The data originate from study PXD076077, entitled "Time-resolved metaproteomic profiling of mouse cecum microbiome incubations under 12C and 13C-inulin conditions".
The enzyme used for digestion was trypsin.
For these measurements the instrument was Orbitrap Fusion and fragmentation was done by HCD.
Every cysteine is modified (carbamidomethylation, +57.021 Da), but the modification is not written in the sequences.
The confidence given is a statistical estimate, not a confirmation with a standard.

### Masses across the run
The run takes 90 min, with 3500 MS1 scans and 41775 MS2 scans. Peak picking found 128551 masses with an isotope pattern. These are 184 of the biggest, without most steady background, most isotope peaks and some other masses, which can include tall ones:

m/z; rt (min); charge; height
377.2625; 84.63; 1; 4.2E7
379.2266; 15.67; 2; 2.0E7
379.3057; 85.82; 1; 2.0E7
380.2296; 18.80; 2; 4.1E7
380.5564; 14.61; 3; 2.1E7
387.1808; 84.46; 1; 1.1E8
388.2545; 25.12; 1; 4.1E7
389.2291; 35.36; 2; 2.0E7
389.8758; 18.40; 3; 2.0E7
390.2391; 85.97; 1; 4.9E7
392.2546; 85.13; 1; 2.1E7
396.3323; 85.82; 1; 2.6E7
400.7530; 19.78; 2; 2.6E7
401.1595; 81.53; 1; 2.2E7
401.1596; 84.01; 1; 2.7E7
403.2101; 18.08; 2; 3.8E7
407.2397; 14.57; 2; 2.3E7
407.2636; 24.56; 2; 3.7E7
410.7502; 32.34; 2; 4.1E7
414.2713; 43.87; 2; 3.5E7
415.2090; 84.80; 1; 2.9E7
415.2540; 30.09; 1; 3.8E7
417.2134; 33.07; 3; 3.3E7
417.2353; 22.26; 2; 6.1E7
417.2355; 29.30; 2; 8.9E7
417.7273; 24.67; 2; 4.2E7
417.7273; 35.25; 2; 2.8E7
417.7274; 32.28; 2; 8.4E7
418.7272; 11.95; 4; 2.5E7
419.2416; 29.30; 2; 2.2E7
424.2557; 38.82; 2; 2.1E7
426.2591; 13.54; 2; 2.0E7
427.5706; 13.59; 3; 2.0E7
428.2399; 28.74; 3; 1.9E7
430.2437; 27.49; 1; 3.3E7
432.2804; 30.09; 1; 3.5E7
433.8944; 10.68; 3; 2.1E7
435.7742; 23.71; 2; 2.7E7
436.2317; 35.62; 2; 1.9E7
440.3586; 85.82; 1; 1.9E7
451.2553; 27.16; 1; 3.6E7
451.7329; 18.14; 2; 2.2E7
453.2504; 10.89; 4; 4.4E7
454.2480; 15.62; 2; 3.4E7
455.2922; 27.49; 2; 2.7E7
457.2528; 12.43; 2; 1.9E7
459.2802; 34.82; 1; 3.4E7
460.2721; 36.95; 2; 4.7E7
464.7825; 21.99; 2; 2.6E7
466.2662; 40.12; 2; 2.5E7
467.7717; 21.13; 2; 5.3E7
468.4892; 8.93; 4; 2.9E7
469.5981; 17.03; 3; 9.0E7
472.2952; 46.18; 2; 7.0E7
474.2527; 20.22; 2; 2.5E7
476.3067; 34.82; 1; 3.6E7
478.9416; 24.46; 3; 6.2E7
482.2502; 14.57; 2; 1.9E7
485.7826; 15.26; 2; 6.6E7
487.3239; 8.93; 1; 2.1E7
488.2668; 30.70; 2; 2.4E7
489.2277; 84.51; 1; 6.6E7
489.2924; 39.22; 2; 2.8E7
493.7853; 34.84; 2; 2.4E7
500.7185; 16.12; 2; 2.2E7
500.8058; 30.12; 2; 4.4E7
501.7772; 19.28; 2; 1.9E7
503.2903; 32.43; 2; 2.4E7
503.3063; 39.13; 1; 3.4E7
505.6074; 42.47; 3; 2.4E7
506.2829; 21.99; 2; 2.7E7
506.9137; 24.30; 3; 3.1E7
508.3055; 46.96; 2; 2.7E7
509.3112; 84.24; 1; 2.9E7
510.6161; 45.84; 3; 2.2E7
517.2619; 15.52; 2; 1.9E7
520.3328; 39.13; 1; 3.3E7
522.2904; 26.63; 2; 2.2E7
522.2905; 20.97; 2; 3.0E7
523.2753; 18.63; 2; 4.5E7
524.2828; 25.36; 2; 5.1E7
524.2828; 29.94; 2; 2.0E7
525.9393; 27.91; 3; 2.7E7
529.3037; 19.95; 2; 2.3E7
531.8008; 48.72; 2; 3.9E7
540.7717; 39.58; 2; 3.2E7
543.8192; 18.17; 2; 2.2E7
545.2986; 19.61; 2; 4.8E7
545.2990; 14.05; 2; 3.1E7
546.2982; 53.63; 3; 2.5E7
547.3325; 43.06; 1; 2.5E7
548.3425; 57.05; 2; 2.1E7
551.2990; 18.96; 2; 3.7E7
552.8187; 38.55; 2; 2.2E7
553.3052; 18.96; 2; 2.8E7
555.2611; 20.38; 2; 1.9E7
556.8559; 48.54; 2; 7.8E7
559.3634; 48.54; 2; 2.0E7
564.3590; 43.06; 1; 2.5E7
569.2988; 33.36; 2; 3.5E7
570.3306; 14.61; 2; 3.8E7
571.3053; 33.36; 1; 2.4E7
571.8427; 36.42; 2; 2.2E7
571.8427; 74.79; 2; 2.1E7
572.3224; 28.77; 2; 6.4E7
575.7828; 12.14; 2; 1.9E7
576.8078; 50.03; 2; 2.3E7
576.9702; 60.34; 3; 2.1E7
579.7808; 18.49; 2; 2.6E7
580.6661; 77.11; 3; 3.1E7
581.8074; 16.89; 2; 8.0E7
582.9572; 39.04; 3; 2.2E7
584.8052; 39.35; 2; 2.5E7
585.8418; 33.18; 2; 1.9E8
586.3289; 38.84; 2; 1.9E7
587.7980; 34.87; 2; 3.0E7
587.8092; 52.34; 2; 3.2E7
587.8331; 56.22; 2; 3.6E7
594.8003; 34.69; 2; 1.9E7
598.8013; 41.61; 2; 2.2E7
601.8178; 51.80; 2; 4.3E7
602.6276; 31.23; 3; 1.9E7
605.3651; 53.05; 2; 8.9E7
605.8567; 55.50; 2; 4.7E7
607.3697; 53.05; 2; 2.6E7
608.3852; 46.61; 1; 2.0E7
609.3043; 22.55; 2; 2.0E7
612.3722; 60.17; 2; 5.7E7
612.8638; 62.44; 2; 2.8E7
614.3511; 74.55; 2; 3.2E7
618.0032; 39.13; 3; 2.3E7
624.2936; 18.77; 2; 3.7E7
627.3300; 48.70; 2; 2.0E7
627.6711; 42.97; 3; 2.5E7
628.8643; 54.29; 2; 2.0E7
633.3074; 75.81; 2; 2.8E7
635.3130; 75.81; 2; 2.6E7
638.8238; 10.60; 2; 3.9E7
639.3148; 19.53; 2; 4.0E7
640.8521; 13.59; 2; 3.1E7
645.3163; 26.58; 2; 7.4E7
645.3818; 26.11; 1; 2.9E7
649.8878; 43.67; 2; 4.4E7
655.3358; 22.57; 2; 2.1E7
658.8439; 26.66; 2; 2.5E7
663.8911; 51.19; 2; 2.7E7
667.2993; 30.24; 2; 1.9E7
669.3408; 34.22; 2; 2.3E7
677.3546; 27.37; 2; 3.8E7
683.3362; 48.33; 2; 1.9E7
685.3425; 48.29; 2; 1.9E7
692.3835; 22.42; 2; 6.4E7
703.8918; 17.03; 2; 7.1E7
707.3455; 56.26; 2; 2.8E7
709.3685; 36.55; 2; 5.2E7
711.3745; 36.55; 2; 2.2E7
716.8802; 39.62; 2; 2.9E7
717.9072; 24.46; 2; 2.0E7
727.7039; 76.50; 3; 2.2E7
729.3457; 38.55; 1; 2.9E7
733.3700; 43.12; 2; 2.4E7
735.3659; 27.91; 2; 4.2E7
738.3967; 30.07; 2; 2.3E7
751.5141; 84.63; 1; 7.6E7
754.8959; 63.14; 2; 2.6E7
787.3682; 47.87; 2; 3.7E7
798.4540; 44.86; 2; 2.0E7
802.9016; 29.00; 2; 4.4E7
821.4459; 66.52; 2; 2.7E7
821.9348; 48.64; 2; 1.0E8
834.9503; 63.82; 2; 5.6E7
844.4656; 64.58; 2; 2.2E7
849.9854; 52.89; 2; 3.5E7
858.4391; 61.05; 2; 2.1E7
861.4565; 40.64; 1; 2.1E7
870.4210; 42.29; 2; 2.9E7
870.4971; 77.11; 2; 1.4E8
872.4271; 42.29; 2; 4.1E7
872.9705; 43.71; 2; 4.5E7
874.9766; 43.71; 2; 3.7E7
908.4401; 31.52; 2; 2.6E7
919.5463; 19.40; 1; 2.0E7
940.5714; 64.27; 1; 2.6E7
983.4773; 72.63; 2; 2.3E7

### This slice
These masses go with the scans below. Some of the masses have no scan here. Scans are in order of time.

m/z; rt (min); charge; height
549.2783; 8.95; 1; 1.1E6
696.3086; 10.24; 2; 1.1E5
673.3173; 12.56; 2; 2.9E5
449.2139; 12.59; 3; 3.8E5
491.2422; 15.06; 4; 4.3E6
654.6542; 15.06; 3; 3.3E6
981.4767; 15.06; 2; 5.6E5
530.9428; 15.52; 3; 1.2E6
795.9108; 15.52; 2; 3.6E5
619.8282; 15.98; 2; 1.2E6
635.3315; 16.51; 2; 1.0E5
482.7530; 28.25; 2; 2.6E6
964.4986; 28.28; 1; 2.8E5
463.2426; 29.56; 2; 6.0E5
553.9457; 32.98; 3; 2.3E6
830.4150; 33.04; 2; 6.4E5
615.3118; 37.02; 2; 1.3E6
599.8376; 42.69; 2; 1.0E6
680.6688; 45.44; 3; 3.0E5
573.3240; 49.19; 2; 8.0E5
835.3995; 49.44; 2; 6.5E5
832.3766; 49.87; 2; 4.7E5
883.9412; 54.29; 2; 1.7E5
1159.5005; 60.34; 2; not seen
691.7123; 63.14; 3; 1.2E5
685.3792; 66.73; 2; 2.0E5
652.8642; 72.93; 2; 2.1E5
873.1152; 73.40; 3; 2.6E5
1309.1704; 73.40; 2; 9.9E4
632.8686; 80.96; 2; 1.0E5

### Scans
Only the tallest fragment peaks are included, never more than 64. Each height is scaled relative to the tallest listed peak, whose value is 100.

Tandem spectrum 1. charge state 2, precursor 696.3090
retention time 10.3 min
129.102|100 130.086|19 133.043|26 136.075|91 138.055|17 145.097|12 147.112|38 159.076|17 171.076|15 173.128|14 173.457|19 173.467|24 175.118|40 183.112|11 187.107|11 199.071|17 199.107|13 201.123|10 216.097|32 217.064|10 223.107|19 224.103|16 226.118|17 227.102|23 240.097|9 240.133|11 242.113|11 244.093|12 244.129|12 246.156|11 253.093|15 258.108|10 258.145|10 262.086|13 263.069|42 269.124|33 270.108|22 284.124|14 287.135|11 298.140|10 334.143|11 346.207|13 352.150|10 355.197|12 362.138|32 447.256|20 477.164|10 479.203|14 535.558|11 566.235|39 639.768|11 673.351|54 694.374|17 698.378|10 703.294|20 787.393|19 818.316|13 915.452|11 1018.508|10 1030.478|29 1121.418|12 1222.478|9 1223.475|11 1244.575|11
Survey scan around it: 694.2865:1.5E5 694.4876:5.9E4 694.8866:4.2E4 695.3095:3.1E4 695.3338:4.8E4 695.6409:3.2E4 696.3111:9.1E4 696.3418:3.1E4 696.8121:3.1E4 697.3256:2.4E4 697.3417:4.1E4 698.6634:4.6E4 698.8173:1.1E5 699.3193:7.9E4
What it could be:
1) M(ox)DVDQNPETAQK, firm, 99%
Assigned peaks: 129.102 = y(1)-H2O, 130.086 = y(1)-NH3, 147.112 = y(1), 199.071 = b(2)-CH4SO, 258.145 = y(2)-NH3, 263.069 = b(2), 298.140 = b(3)-CH4SO, 334.143 = a(3), 346.207 = y(3), 362.138 = b(3), 447.256 = y(4), 477.164 = b(4), 673.351 = y(6), 787.393 = y(7), 915.452 = y(8), 1030.478 = y(9), 1244.575 = y(11)

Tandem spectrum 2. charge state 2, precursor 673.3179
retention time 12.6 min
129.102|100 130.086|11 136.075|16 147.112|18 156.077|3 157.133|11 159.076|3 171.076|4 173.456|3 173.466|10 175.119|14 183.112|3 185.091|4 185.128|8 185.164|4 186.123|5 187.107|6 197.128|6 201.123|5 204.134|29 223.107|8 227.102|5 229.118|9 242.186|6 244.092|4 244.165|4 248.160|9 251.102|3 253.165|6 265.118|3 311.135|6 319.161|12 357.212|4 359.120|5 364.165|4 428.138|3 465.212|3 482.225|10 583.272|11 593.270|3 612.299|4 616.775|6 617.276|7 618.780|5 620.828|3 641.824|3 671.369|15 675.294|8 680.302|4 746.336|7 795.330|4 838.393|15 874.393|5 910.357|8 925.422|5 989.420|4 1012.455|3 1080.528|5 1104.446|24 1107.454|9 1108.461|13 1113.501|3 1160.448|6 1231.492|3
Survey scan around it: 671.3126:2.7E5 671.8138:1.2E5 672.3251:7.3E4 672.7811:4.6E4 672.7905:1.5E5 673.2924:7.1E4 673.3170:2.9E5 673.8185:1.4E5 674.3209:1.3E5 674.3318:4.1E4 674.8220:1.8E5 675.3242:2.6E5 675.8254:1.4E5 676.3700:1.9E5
What it could be:
1) LKDDQYTYDGK, firm, 99%
Assigned peaks: 129.102 = y(1)-H2O, 130.086 = y(1)-NH3, 136.075 = imm. Y, 147.112 = y(1), 186.123 = y(2)-H2O, 187.107 = y(2)-NH3, 204.134 = y(2), 242.186 = b(2), 319.161 = y(3), 357.212 = b(3), 359.120 = internal DDQ, 482.225 = y(4), 583.272 = y(5), 616.775 = y(10)^2, 617.276 = y(10)^2 13C, 746.336 = y(6), 874.393 = y(7), 989.420 = y(8), 1104.446 = y(9)

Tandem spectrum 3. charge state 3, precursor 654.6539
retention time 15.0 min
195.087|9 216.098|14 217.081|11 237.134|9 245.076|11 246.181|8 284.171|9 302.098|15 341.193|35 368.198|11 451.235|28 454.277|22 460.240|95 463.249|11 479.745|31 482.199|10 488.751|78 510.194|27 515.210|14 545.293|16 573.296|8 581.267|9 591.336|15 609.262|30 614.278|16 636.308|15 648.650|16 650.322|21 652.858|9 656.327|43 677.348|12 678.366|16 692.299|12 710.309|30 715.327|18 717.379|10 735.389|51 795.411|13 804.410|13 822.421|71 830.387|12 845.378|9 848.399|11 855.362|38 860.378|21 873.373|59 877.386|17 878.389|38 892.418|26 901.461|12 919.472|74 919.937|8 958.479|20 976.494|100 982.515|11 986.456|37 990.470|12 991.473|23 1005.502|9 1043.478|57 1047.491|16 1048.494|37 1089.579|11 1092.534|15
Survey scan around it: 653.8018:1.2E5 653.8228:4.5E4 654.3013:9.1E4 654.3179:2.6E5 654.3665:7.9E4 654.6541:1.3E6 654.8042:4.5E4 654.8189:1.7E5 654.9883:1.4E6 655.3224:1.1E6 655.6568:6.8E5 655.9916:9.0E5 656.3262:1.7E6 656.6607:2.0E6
What it could be:
1) DEGAHVTYLGPSGSHIGHK, firm, 99%
Assigned peaks: 195.087 = internal GH, 217.081 = a(2), 237.134 = internal HV, 245.076 = b(2), 284.171 = y(2), 302.098 = b(3), 341.193 = y(3), 368.198 = y(7)^2, 451.235 = y(9)-H2O^2, 454.277 = y(4), 460.240 = y(9)^2, 479.745 = y(10)-H2O^2, 482.199 = a(5), 488.751 = y(10)^2, 510.194 = b(5), 545.293 = y(11)^2, 573.296 = y(17)^3, 581.267 = a(6), 591.336 = y(5), 609.262 = b(6), 648.650 = p-H2O^3, 677.348 = y(13)^2, 678.366 = y(6), 692.299 = b(7)-H2O, 710.309 = b(7), 717.379 = y(7)-H2O, 735.389 = y(7), 795.411 = y(15)^2, 804.410 = y(8)-H2O, 822.421 = y(8), 845.378 = a(8), 855.362 = b(8)-H2O, 873.373 = b(8), 901.461 = y(9)-H2O, 919.472 = y(9), 958.479 = y(10)-H2O, 976.494 = y(10), 986.456 = b(9), 1043.478 = b(10), 1089.579 = y(11)

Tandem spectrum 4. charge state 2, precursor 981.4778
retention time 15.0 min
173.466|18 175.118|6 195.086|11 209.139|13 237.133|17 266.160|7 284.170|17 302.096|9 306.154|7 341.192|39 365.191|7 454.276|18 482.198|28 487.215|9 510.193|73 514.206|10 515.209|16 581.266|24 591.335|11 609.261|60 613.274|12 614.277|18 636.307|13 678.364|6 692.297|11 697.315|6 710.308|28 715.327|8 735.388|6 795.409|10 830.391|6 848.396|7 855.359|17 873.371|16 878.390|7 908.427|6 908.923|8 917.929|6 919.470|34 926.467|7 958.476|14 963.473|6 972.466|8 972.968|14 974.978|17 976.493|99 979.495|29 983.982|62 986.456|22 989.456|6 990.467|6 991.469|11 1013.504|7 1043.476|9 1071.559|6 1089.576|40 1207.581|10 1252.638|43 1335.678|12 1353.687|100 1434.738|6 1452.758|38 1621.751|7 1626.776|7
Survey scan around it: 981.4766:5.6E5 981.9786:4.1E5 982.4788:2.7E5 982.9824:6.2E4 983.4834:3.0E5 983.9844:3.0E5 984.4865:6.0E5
Same neutral mass as scan 3, in a different charge state and at about the same time. The peaks in common include that scan's y(4), y(5), y(6), y(7), y(9), y(10), y(11) and y(15)^2.
What it could be:
1) DEGAHVTYLGPSGSHIGHK, firm, 99%
Assigned peaks: 195.086 = internal GH, 209.139 = internal HV-CO, 237.133 = internal HV, 266.160 = y(2)-H2O, 284.170 = y(2), 302.096 = b(3), 341.192 = y(3), 365.191 = internal GAHV, 454.276 = y(4), 482.198 = a(5), 510.193 = b(5), 581.266 = a(6), 591.335 = y(5), 609.261 = b(6), 678.364 = y(6), 692.297 = b(7)-H2O, 710.308 = b(7), 735.388 = y(7), 795.409 = y(15)^2, 855.359 = b(8)-H2O, 873.371 = b(8), 908.427 = b(18)^2, 908.923 = b(18)^2 13C, 919.470 = y(9), 958.476 = y(10)-H2O, 972.466 = p-H2O^2, 972.968 = p-NH3^2, 976.493 = y(10), 986.456 = b(9), 1043.476 = b(10), 1071.559 = y(11)-H2O, 1089.576 = y(11), 1252.638 = y(12), 1335.678 = y(13)-H2O, 1353.687 = y(13), 1434.738 = y(14)-H2O, 1452.758 = y(14), 1621.751 = b(16)

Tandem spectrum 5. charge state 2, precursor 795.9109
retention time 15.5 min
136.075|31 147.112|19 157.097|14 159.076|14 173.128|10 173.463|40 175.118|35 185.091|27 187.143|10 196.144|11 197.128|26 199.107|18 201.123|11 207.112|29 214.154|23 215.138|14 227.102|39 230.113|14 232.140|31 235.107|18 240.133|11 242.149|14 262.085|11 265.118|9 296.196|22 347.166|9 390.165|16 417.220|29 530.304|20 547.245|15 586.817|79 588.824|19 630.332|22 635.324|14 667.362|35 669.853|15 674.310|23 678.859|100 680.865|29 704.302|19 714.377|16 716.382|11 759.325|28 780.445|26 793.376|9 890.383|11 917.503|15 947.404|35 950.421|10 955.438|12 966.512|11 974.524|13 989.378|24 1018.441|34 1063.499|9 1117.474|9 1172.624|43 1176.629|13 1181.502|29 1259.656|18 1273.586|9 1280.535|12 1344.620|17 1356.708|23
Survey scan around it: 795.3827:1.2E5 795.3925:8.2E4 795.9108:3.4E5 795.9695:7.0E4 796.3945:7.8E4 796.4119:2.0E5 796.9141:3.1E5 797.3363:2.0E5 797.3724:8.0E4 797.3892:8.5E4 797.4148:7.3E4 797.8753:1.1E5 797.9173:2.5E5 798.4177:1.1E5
What it could be:
1) YAPSPTGHLHIGNAR, firm, 99%
Assigned peaks: 136.075 = imm. Y, 157.097 = internal PS-CO, 159.076 = internal TG, 175.118 = y(1), 185.091 = internal PS, 199.107 = internal PT, 207.112 = a(2), 235.107 = b(2), 417.220 = y(4), 530.304 = y(5), 586.817 = y(11)^2, 630.332 = y(12)^2, 667.362 = y(6), 669.853 = y(13)-H2O^2, 674.310 = b(7), 678.859 = y(13)^2, 714.377 = y(14)^2, 780.445 = y(7), 917.503 = y(8), 974.524 = y(9), 1172.624 = y(11), 1259.656 = y(12), 1356.708 = y(13)

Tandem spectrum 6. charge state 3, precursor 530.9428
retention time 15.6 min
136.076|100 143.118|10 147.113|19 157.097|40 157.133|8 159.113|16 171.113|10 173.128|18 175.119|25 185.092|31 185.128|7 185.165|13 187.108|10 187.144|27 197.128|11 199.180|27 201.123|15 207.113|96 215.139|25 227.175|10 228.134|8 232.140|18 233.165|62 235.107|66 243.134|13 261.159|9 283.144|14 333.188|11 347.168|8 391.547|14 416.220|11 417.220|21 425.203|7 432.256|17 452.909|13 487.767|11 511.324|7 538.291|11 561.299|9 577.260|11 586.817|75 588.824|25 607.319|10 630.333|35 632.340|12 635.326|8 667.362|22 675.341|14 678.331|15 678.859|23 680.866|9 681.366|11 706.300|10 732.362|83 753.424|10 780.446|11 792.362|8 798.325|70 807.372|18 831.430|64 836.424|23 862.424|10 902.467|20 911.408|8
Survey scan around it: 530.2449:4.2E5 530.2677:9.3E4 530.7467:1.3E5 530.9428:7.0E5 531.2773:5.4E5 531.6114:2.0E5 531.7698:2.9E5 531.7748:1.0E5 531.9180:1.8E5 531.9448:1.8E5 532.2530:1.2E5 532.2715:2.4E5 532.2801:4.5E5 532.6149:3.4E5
Same neutral mass as scan 5, in a different charge state and at about the same time. Recurring here: scan 5's b(2), y(1), y(4), y(6), y(7), y(11)^2, y(12)^2 and y(13)^2.
What it could be:
1) YAPSPTGHLHIGNAR, firm, 99%
Assigned peaks: 136.076 = imm. Y, 175.119 = y(1), 207.113 = a(2), 235.107 = b(2), 417.220 = y(4), 452.909 = y(13)^3, 487.767 = y(9)^2, 538.291 = y(10)^2, 586.817 = y(11)^2, 630.333 = y(12)^2, 667.362 = y(6), 678.859 = y(13)^2, 780.446 = y(7)

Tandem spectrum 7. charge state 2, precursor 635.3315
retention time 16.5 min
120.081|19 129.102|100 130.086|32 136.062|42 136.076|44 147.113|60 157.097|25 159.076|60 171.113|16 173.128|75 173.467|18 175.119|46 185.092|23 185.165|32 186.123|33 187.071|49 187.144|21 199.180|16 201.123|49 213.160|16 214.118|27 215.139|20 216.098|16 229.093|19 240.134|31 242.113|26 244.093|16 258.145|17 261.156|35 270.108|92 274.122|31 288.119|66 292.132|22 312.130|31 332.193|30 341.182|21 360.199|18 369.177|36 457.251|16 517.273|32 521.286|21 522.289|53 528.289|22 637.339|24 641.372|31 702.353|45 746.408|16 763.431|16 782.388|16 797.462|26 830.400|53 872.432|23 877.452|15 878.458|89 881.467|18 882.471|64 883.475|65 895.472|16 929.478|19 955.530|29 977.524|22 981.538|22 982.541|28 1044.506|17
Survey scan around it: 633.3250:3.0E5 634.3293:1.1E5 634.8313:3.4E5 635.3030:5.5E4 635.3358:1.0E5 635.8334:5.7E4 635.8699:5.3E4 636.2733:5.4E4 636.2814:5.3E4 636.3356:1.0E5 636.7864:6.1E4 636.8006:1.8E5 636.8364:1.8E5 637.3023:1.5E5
What it could be:
1) SPEGTGVIAGGPAR with an M+1 precursor, good, 85%
2) none of these, speculative, 15%
Assigned peaks: 157.097 = a(2), 175.119 = y(1), 185.092 = b(2), 457.251 = y(5), 528.289 = y(6), 641.372 = y(7), 797.462 = y(9), 955.530 = y(11)

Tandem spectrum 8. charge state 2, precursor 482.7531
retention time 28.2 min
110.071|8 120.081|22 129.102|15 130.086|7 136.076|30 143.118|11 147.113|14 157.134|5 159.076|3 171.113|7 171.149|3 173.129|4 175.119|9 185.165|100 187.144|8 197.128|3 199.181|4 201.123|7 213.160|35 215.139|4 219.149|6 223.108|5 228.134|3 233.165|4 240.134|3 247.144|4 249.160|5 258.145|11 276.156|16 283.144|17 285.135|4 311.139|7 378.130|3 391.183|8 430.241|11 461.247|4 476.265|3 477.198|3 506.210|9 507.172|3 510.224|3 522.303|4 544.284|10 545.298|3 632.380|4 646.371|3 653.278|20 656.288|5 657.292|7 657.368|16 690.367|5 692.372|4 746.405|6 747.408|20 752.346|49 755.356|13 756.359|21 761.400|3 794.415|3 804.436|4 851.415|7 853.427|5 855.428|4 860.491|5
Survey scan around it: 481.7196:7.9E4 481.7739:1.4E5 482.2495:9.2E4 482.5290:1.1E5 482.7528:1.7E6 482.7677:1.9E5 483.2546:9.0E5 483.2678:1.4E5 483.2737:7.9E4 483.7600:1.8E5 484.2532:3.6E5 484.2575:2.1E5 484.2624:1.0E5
What it could be:
1) LVVFDDEK, firm, 99%
Assigned peaks: 120.081 = imm. F, 129.102 = y(1)-H2O, 130.086 = y(1)-NH3, 147.113 = y(1), 185.165 = a(2), 213.160 = b(2), 219.149 = internal VF-CO, 247.144 = internal VF, 258.145 = y(2)-H2O, 276.156 = y(2), 378.130 = internal FDD, 391.183 = y(3), 477.198 = internal VFDD, 506.210 = y(4), 507.172 = internal FDDE, 653.278 = y(5), 752.346 = y(6), 851.415 = y(7)

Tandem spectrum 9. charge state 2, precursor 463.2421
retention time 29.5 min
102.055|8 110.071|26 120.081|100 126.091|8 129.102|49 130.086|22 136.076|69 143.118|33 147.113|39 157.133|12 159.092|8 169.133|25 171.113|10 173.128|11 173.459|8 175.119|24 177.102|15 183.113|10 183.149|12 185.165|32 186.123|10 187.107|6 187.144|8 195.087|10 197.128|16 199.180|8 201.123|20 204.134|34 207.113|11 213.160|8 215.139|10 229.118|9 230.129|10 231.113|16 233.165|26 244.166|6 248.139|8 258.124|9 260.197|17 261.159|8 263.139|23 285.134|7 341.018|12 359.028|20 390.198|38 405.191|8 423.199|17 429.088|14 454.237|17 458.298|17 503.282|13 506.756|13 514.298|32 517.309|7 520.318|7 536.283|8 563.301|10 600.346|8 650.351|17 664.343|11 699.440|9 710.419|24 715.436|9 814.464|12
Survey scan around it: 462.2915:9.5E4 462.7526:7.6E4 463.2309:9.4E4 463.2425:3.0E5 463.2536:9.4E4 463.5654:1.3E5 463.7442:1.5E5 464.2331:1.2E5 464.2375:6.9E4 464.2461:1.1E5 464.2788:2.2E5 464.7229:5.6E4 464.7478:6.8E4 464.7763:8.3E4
What it could be:
1) QFFIGEGK, firm, 99%
Assigned peaks: 102.055 = imm. E, 120.081 = imm. F, 129.102 = y(1)-H2O, 130.086 = y(1)-NH3, 147.113 = y(1), 186.123 = y(2)-H2O, 187.107 = y(2)-NH3, 204.134 = y(2), 248.139 = a(2), 258.124 = b(2)-H2O, 390.198 = y(4), 405.191 = b(3)-H2O, 423.199 = b(3), 454.237 = p-H2O^2, 503.282 = y(5), 536.283 = b(4), 650.351 = y(6)

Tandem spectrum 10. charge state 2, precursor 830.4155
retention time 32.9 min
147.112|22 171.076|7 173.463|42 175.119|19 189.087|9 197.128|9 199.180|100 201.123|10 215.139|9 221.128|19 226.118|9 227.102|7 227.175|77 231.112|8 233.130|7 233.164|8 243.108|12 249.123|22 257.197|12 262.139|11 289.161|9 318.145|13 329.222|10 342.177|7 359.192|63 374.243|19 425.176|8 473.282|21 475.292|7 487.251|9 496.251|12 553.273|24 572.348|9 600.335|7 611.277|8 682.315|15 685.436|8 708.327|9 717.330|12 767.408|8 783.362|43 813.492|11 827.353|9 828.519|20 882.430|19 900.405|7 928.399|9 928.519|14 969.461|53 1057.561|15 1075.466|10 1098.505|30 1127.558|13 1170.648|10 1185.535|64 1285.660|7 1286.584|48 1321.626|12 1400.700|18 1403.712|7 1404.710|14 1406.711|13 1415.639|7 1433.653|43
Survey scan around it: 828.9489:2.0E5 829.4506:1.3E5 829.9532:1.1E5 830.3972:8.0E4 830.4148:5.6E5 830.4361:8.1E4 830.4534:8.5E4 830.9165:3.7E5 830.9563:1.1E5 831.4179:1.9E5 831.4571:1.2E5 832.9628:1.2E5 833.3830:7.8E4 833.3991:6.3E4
What it could be:
1) LLFTSESVTEGHPDK, firm, 99%
Assigned peaks: 147.112 = y(1), 171.076 = internal TS-H2O, 189.087 = internal TS, 199.180 = a(2), 201.123 = internal VT, 221.128 = internal FT-CO, 227.175 = b(2), 231.112 = internal FT-H2O, 249.123 = internal FT, 262.139 = y(2), 359.192 = y(3), 374.243 = b(3), 425.176 = internal TEGH, 475.292 = b(4), 496.251 = y(4), 553.273 = y(5), 682.315 = y(6), 708.327 = y(13)-H2O^2, 717.330 = y(13)^2, 783.362 = y(7), 882.430 = y(8), 969.461 = y(9), 1098.505 = y(10), 1185.535 = y(11), 1286.584 = y(12), 1415.639 = y(13)-H2O, 1433.653 = y(13)
Likely also present: KKDDIEDQLVAINR (2+, m/z 828.95): 175.119 = y(1), 257.197 = b(2), 289.161 = y(2), 473.282 = y(4), 487.251 = b(4), 572.348 = y(5), 600.335 = b(5), 685.436 = y(6), 813.492 = y(7), 928.519 = y(8), 1057.561 = y(9), 1170.648 = y(10), 1400.700 = y(12)

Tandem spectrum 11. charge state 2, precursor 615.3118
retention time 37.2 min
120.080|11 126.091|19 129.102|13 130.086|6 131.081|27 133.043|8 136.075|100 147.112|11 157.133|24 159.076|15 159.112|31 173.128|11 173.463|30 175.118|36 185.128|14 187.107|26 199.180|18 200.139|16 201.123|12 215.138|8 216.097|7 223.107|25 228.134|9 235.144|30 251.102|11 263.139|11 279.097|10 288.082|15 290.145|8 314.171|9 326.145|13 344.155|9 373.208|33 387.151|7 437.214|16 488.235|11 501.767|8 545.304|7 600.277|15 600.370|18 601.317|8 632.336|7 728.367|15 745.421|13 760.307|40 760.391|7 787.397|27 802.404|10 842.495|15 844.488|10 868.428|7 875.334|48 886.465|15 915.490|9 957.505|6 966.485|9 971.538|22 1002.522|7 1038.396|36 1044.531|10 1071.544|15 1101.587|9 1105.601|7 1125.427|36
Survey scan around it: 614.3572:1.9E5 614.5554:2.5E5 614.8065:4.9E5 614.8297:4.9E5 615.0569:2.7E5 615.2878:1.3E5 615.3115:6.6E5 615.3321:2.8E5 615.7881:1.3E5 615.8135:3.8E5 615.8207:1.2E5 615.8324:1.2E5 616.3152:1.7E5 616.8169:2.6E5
What it could be:
1) SAGGAVWLDPEK, firm, 99%
Assigned peaks: 129.102 = y(1)-H2O, 130.086 = y(1)-NH3, 131.081 = a(2), 147.112 = y(1), 159.076 = b(2), 216.097 = b(3), 326.145 = b(5)-H2O, 344.155 = b(5), 373.208 = y(3), 488.235 = y(4), 601.317 = y(5), 787.397 = y(6), 886.465 = y(7), 957.505 = y(8), 1071.544 = y(10)

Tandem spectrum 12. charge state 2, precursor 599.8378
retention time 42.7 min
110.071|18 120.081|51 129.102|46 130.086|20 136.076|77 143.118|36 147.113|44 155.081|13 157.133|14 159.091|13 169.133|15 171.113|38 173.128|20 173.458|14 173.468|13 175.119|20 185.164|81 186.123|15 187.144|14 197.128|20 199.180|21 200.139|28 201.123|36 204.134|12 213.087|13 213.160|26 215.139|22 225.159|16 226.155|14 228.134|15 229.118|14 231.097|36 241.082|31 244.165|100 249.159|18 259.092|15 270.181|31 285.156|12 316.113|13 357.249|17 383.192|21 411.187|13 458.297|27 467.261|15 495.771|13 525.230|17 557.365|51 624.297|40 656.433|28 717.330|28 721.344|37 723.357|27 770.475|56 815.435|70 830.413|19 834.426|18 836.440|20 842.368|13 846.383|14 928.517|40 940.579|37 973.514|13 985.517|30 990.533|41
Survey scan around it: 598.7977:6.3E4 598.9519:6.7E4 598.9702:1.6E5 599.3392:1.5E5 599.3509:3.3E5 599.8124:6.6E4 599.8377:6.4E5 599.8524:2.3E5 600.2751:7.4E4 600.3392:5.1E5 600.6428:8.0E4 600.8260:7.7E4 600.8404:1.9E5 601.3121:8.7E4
What it could be:
1) EEGLNVVTLPK, firm, 99%
Assigned peaks: 129.102 = y(1)-H2O, 130.086 = y(1)-NH3, 147.113 = y(1), 226.155 = y(2)-H2O, 231.097 = a(2), 241.082 = b(2)-H2O, 244.165 = y(2), 259.092 = b(2), 270.181 = y(5)-H2O^2, 285.156 = internal GLN, 316.113 = b(3), 357.249 = y(3), 411.187 = b(4)-H2O, 458.297 = y(4), 525.230 = b(5)-H2O, 557.365 = y(5), 624.297 = b(6)-H2O, 656.433 = y(6), 770.475 = y(7), 940.579 = y(9)

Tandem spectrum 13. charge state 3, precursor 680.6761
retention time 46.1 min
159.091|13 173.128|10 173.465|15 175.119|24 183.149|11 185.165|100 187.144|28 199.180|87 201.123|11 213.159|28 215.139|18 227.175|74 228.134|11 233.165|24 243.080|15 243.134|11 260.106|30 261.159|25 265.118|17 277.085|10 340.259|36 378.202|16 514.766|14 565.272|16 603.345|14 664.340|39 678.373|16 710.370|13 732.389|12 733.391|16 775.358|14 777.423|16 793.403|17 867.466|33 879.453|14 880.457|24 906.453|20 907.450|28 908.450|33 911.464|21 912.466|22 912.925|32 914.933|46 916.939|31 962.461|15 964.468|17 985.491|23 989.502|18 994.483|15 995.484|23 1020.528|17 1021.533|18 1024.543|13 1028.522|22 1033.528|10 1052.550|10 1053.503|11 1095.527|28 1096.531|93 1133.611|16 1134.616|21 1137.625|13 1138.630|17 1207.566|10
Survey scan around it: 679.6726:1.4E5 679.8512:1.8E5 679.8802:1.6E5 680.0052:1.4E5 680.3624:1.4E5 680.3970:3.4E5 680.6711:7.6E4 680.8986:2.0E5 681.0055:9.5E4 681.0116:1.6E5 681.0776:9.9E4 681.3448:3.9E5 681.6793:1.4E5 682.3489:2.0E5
What it could be:
1) IVDENDGELDKVYAETVK with an M+3 precursor, tentative, 55%
2) none of these, tentative, 45%
Assigned peaks: 185.165 = a(2), 213.159 = b(2), 710.370 = y(6), 912.925 = y(16)^2, 962.461 = y(17)^2, 1052.550 = y(9)

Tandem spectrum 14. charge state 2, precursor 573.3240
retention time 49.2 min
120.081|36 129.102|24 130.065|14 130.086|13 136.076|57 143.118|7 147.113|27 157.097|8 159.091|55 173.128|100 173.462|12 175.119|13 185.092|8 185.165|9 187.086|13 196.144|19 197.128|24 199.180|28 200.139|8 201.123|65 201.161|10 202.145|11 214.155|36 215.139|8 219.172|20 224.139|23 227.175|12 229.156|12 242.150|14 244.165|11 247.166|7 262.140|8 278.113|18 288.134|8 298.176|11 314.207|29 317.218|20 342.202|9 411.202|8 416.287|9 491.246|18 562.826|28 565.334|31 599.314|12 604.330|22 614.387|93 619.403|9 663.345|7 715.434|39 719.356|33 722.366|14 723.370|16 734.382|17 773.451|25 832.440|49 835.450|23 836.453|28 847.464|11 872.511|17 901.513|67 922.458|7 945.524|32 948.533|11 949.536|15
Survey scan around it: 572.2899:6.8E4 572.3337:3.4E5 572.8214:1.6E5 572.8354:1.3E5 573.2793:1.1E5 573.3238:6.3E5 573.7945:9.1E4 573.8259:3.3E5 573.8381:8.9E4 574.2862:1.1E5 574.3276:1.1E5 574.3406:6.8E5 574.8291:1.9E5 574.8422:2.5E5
What it could be:
1) SLILDITQDK, firm, 99%
Assigned peaks: 129.102 = y(1)-H2O, 130.086 = y(1)-NH3, 147.113 = y(1), 173.128 = a(2), 201.123 = b(2), 262.140 = y(2), 314.207 = b(3), 342.202 = internal ILD, 491.246 = y(4), 604.330 = y(5), 719.356 = y(6), 832.440 = y(7), 945.524 = y(8)
Likely also present: QLWTPTVGLK (2+, m/z 571.83): 242.150 = b(2), 317.218 = y(3), 416.287 = y(4), 614.387 = y(6), 715.434 = y(7), 901.513 = y(8)

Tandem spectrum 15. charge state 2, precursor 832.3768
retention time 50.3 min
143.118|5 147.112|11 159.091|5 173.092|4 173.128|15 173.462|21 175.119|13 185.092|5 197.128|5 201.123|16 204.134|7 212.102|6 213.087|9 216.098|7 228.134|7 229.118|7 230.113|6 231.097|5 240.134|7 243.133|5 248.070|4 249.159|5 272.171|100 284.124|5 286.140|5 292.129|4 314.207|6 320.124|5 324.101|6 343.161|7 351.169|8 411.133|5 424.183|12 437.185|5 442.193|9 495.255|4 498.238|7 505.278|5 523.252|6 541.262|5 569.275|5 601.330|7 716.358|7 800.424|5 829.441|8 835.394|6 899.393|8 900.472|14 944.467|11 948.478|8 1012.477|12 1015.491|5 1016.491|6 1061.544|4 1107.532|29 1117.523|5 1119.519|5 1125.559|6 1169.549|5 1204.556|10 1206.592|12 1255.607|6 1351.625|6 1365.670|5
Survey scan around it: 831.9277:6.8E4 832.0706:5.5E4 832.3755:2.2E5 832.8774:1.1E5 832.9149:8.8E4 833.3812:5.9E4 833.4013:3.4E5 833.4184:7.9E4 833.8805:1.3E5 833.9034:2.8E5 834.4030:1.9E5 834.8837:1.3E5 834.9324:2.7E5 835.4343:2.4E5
What it could be:
1) GASCYILNTDAFM(ox)GK, firm, 99%
Assigned peaks: 147.112 = y(1), 204.134 = y(2), 216.098 = b(3), 351.169 = y(3), 498.238 = y(4), 505.278 = y(5)-CH4SO, 569.275 = y(5), 835.394 = y(8)-CH4SO, 899.393 = y(8), 948.478 = y(9)-CH4SO, 1012.477 = y(9), 1125.559 = y(10)

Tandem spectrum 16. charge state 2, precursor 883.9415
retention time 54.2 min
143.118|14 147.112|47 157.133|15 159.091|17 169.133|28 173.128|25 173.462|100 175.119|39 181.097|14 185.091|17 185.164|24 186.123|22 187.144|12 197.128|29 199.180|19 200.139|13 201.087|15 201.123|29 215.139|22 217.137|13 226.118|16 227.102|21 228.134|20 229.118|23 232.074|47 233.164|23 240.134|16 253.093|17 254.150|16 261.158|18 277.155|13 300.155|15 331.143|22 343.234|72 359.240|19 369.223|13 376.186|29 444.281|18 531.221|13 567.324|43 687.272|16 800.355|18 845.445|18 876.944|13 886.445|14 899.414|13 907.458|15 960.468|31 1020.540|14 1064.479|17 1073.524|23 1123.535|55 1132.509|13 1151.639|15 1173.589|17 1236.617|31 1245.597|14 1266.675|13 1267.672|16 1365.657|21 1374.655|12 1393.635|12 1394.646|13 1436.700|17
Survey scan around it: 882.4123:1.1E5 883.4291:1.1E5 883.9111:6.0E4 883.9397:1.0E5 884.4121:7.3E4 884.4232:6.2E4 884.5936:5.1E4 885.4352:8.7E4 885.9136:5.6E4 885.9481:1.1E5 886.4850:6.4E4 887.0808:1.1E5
What it could be:
1) EAYHDALVNYFTPVK, firm, 99%
Assigned peaks: 147.112 = y(1), 201.087 = b(2), 343.234 = y(3), 444.281 = y(4), 567.324 = y(10)-H2O^2, 687.272 = b(6), 800.355 = b(7), 1151.639 = y(10), 1266.675 = y(11), 1267.672 = y(11) 13C

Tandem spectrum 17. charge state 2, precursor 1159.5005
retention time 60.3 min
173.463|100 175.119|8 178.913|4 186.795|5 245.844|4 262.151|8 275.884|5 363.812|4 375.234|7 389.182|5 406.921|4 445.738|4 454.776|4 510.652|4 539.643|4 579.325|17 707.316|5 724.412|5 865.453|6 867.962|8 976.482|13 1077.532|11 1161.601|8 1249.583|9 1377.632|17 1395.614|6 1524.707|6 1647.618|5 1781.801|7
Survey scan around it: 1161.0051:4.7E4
What it could be:
1) TAFCGPCFGAGDTPANN(deam)GFSIR, good, 85%
2) none of these, speculative, 15%
Assigned peaks: 175.119 = y(1), 375.234 = y(3), 579.325 = y(5), 976.482 = y(9), 1077.532 = y(10), 1249.583 = y(12), 1377.632 = y(14), 1524.707 = y(15), 1781.801 = y(17)

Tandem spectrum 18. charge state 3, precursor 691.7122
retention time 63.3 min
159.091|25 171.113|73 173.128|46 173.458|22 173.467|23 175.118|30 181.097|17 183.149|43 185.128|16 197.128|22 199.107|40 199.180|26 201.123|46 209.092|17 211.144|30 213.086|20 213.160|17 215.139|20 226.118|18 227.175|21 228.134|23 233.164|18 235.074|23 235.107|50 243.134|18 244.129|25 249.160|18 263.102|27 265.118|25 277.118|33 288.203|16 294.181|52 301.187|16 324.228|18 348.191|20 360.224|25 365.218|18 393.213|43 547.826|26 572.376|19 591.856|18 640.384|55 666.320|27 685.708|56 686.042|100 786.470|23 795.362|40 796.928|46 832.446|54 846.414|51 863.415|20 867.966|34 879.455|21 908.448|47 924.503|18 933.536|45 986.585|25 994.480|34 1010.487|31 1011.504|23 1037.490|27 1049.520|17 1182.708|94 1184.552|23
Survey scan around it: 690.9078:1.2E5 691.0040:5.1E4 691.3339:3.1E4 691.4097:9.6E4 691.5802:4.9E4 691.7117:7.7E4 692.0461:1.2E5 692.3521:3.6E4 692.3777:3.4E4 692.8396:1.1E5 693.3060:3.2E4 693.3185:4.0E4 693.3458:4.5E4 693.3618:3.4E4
What it could be:
1) QPLVATETDGKFDVLVNVK, good, 85%
2) QPLAVTETDGKFDVLVNVK, speculative, 5%
Assigned peaks for the first candidate: 209.092 = b(2)-NH3, 226.118 = b(2), 360.224 = y(3), 572.376 = y(5), 685.708 = p-H2O^3, 686.042 = p-NH3^3, 786.470 = y(7), 867.966 = y(16)^2, 924.503 = y(17)^2, 933.536 = y(8), 994.480 = b(10)-H2O

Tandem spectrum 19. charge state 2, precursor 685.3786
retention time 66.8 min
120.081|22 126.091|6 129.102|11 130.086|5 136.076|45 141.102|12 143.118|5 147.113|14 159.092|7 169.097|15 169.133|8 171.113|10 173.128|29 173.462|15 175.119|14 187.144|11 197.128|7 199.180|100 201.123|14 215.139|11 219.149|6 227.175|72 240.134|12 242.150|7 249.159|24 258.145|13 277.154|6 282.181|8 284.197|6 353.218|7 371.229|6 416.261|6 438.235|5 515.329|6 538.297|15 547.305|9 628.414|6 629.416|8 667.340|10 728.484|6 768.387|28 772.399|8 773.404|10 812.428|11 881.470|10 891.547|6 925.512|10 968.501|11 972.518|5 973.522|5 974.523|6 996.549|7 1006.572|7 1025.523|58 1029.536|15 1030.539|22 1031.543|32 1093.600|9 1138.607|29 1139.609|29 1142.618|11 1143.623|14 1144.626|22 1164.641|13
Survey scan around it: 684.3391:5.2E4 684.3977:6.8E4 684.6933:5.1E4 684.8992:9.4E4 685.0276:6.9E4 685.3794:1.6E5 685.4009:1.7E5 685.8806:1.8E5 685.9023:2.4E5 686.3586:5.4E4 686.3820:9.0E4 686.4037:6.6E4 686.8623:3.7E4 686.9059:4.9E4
What it could be:
1) LYPALFNLYQK, firm, 99%
Assigned peaks: 120.081 = imm. F, 129.102 = y(1)-H2O, 130.086 = y(1)-NH3, 136.076 = imm. Y, 147.113 = y(1), 249.159 = a(2), 258.145 = y(2)-NH3, 277.154 = b(2), 438.235 = y(3), 547.305 = y(9)^2, 812.428 = y(6), 925.512 = y(7), 996.549 = y(8), 1093.600 = y(9)

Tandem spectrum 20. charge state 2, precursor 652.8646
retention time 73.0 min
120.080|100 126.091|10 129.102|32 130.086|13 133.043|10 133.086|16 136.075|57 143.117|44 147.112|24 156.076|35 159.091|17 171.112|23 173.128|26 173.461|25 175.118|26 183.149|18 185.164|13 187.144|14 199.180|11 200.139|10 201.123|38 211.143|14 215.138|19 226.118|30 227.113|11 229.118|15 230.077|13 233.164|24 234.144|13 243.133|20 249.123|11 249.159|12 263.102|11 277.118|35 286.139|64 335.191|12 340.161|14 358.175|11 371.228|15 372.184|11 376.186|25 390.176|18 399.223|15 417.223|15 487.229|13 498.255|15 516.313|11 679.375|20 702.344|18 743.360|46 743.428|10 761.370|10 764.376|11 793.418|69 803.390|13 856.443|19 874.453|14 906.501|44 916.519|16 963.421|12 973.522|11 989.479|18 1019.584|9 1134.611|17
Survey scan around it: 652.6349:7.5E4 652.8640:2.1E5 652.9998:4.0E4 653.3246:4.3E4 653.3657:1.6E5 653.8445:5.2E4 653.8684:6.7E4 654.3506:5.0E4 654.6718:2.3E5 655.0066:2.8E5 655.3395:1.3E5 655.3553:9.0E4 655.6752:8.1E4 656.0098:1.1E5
What it could be:
1) GIDIALFAGGAATK, tentative, 50%
2) none of these, tentative, 50%
Assigned peaks: 120.080 = imm. F, 129.102 = y(1)-H2O, 130.086 = y(1)-NH3, 143.117 = a(2), 147.112 = y(1), 171.112 = b(2), 286.139 = b(3), 371.228 = a(4), 399.223 = b(4), 906.501 = y(10), 1019.584 = y(11), 1134.611 = y(12)
Likely also present: NDGVDFVLECTGFYTSK (3+, m/z 651.30): 230.077 = b(2), 234.144 = y(2), 335.191 = y(3), 498.255 = y(4), 702.344 = y(6), 803.390 = y(7), 963.421 = y(8)

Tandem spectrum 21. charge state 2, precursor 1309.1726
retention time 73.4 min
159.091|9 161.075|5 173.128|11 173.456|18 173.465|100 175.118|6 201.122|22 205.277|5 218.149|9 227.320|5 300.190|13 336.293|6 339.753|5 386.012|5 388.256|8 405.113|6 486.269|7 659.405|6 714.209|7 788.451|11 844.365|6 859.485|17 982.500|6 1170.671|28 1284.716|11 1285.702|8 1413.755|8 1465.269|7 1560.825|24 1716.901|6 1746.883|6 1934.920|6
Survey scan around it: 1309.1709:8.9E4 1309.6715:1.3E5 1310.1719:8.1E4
What it could be:
1) TVVWNGPM(ox)GVFENPTLAEGTIAVAK, firm, 99%
Assigned peaks: 159.091 = imm. W, 173.128 = a(2), 201.122 = b(2), 218.149 = y(2), 300.190 = b(3), 388.256 = y(4), 486.269 = b(4), 659.405 = y(7), 788.451 = y(8), 859.485 = y(9), 1170.671 = y(12), 1284.716 = y(13), 1413.755 = y(14), 1560.825 = y(15), 1716.901 = y(17)

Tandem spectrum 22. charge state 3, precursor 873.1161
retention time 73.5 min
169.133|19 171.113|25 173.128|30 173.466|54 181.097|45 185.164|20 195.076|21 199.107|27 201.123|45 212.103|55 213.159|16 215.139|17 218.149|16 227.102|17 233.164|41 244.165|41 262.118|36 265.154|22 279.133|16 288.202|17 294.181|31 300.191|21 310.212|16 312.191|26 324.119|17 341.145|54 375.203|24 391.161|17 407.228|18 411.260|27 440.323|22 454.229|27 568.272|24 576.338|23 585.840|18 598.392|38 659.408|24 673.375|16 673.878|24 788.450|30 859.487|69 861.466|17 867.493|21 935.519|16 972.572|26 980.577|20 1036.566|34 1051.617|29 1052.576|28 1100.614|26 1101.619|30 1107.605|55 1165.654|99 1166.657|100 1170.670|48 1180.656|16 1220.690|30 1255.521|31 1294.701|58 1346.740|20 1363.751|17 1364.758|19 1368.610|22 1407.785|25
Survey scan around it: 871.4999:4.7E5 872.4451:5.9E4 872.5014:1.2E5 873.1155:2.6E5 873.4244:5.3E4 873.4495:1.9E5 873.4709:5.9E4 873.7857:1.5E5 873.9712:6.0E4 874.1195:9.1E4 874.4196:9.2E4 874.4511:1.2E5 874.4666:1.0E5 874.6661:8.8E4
The same neutral mass as scan 21, in a different charge state and at about the same time. The peaks in common include scan 21's b(2), b(3), y(2), y(7), y(8), y(9) and y(12).
What it could be:
1) TVVWNGPM(ox)GVFENPTLAEGTIAVAK, good, 90%
Assigned peaks: 173.128 = a(2), 201.123 = b(2), 218.149 = y(2), 300.191 = b(3), 585.840 = y(12)^2, 659.408 = y(7), 788.450 = y(8), 859.487 = y(9), 972.572 = y(10), 1170.670 = y(12)

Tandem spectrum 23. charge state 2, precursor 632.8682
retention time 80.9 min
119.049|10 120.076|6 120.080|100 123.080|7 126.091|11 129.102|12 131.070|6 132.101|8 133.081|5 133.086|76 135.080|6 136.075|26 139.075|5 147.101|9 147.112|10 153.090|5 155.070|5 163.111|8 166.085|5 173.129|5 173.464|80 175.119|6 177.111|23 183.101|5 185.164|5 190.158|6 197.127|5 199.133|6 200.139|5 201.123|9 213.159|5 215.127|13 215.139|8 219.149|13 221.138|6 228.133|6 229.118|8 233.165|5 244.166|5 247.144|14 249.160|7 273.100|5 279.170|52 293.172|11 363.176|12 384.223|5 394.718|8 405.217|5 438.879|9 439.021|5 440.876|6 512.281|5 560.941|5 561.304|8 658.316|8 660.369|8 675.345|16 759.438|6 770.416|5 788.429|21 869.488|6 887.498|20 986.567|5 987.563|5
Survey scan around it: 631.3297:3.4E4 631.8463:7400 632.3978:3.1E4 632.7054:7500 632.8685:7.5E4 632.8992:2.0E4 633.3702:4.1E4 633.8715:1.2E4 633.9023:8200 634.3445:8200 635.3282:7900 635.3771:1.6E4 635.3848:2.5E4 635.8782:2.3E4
What it could be:
1) QVGVQYIVVFL, firm, 99%
Assigned peaks: 120.080 = imm. F, 132.101 = y(1), 136.075 = imm. Y, 200.139 = a(2), 228.133 = b(2), 279.170 = y(2), 384.223 = b(4), 512.281 = b(5), 658.316 = b(6)-NH3, 675.345 = b(6), 770.416 = b(7)-H2O, 788.429 = b(7), 869.488 = b(8)-H2O, 887.498 = b(8), 986.567 = b(9), 987.563 = b(9) 13C

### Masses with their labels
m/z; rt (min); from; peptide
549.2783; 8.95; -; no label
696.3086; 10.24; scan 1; M(ox)DVDQNPETAQK
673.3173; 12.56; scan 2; LKDDQYTYDGK
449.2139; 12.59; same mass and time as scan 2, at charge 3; LKDDQYTYDGK
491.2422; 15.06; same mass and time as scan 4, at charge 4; DEGAHVTYLGPSGSHIGHK
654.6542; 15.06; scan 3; DEGAHVTYLGPSGSHIGHK
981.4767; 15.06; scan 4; DEGAHVTYLGPSGSHIGHK
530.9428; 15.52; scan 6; YAPSPTGHLHIGNAR
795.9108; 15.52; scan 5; YAPSPTGHLHIGNAR
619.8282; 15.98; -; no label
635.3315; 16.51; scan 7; SPEGTGVIAGGPAR with an M+1 precursor
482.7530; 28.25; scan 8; LVVFDDEK
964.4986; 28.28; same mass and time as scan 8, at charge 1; LVVFDDEK
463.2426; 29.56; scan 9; QFFIGEGK
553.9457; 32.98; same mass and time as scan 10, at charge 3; LLFTSESVTEGHPDK
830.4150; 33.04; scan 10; LLFTSESVTEGHPDK
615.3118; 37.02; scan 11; SAGGAVWLDPEK
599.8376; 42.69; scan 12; EEGLNVVTLPK
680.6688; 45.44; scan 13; IVDENDGELDKVYAETVK with an M+3 precursor (uncertain)
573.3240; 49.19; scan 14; SLILDITQDK
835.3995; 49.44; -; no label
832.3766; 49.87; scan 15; GASCYILNTDAFM(ox)GK
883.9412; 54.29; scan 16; EAYHDALVNYFTPVK
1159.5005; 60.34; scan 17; TAFCGPCFGAGDTPANN(deam)GFSIR
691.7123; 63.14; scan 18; QPLVATETDGKFDVLVNVK
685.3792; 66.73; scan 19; LYPALFNLYQK
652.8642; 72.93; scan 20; GIDIALFAGGAATK (uncertain)
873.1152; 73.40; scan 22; TVVWNGPM(ox)GVFENPTLAEGTIAVAK
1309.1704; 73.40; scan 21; TVVWNGPM(ox)GVFENPTLAEGTIAVAK
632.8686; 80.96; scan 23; QVGVQYIVVFL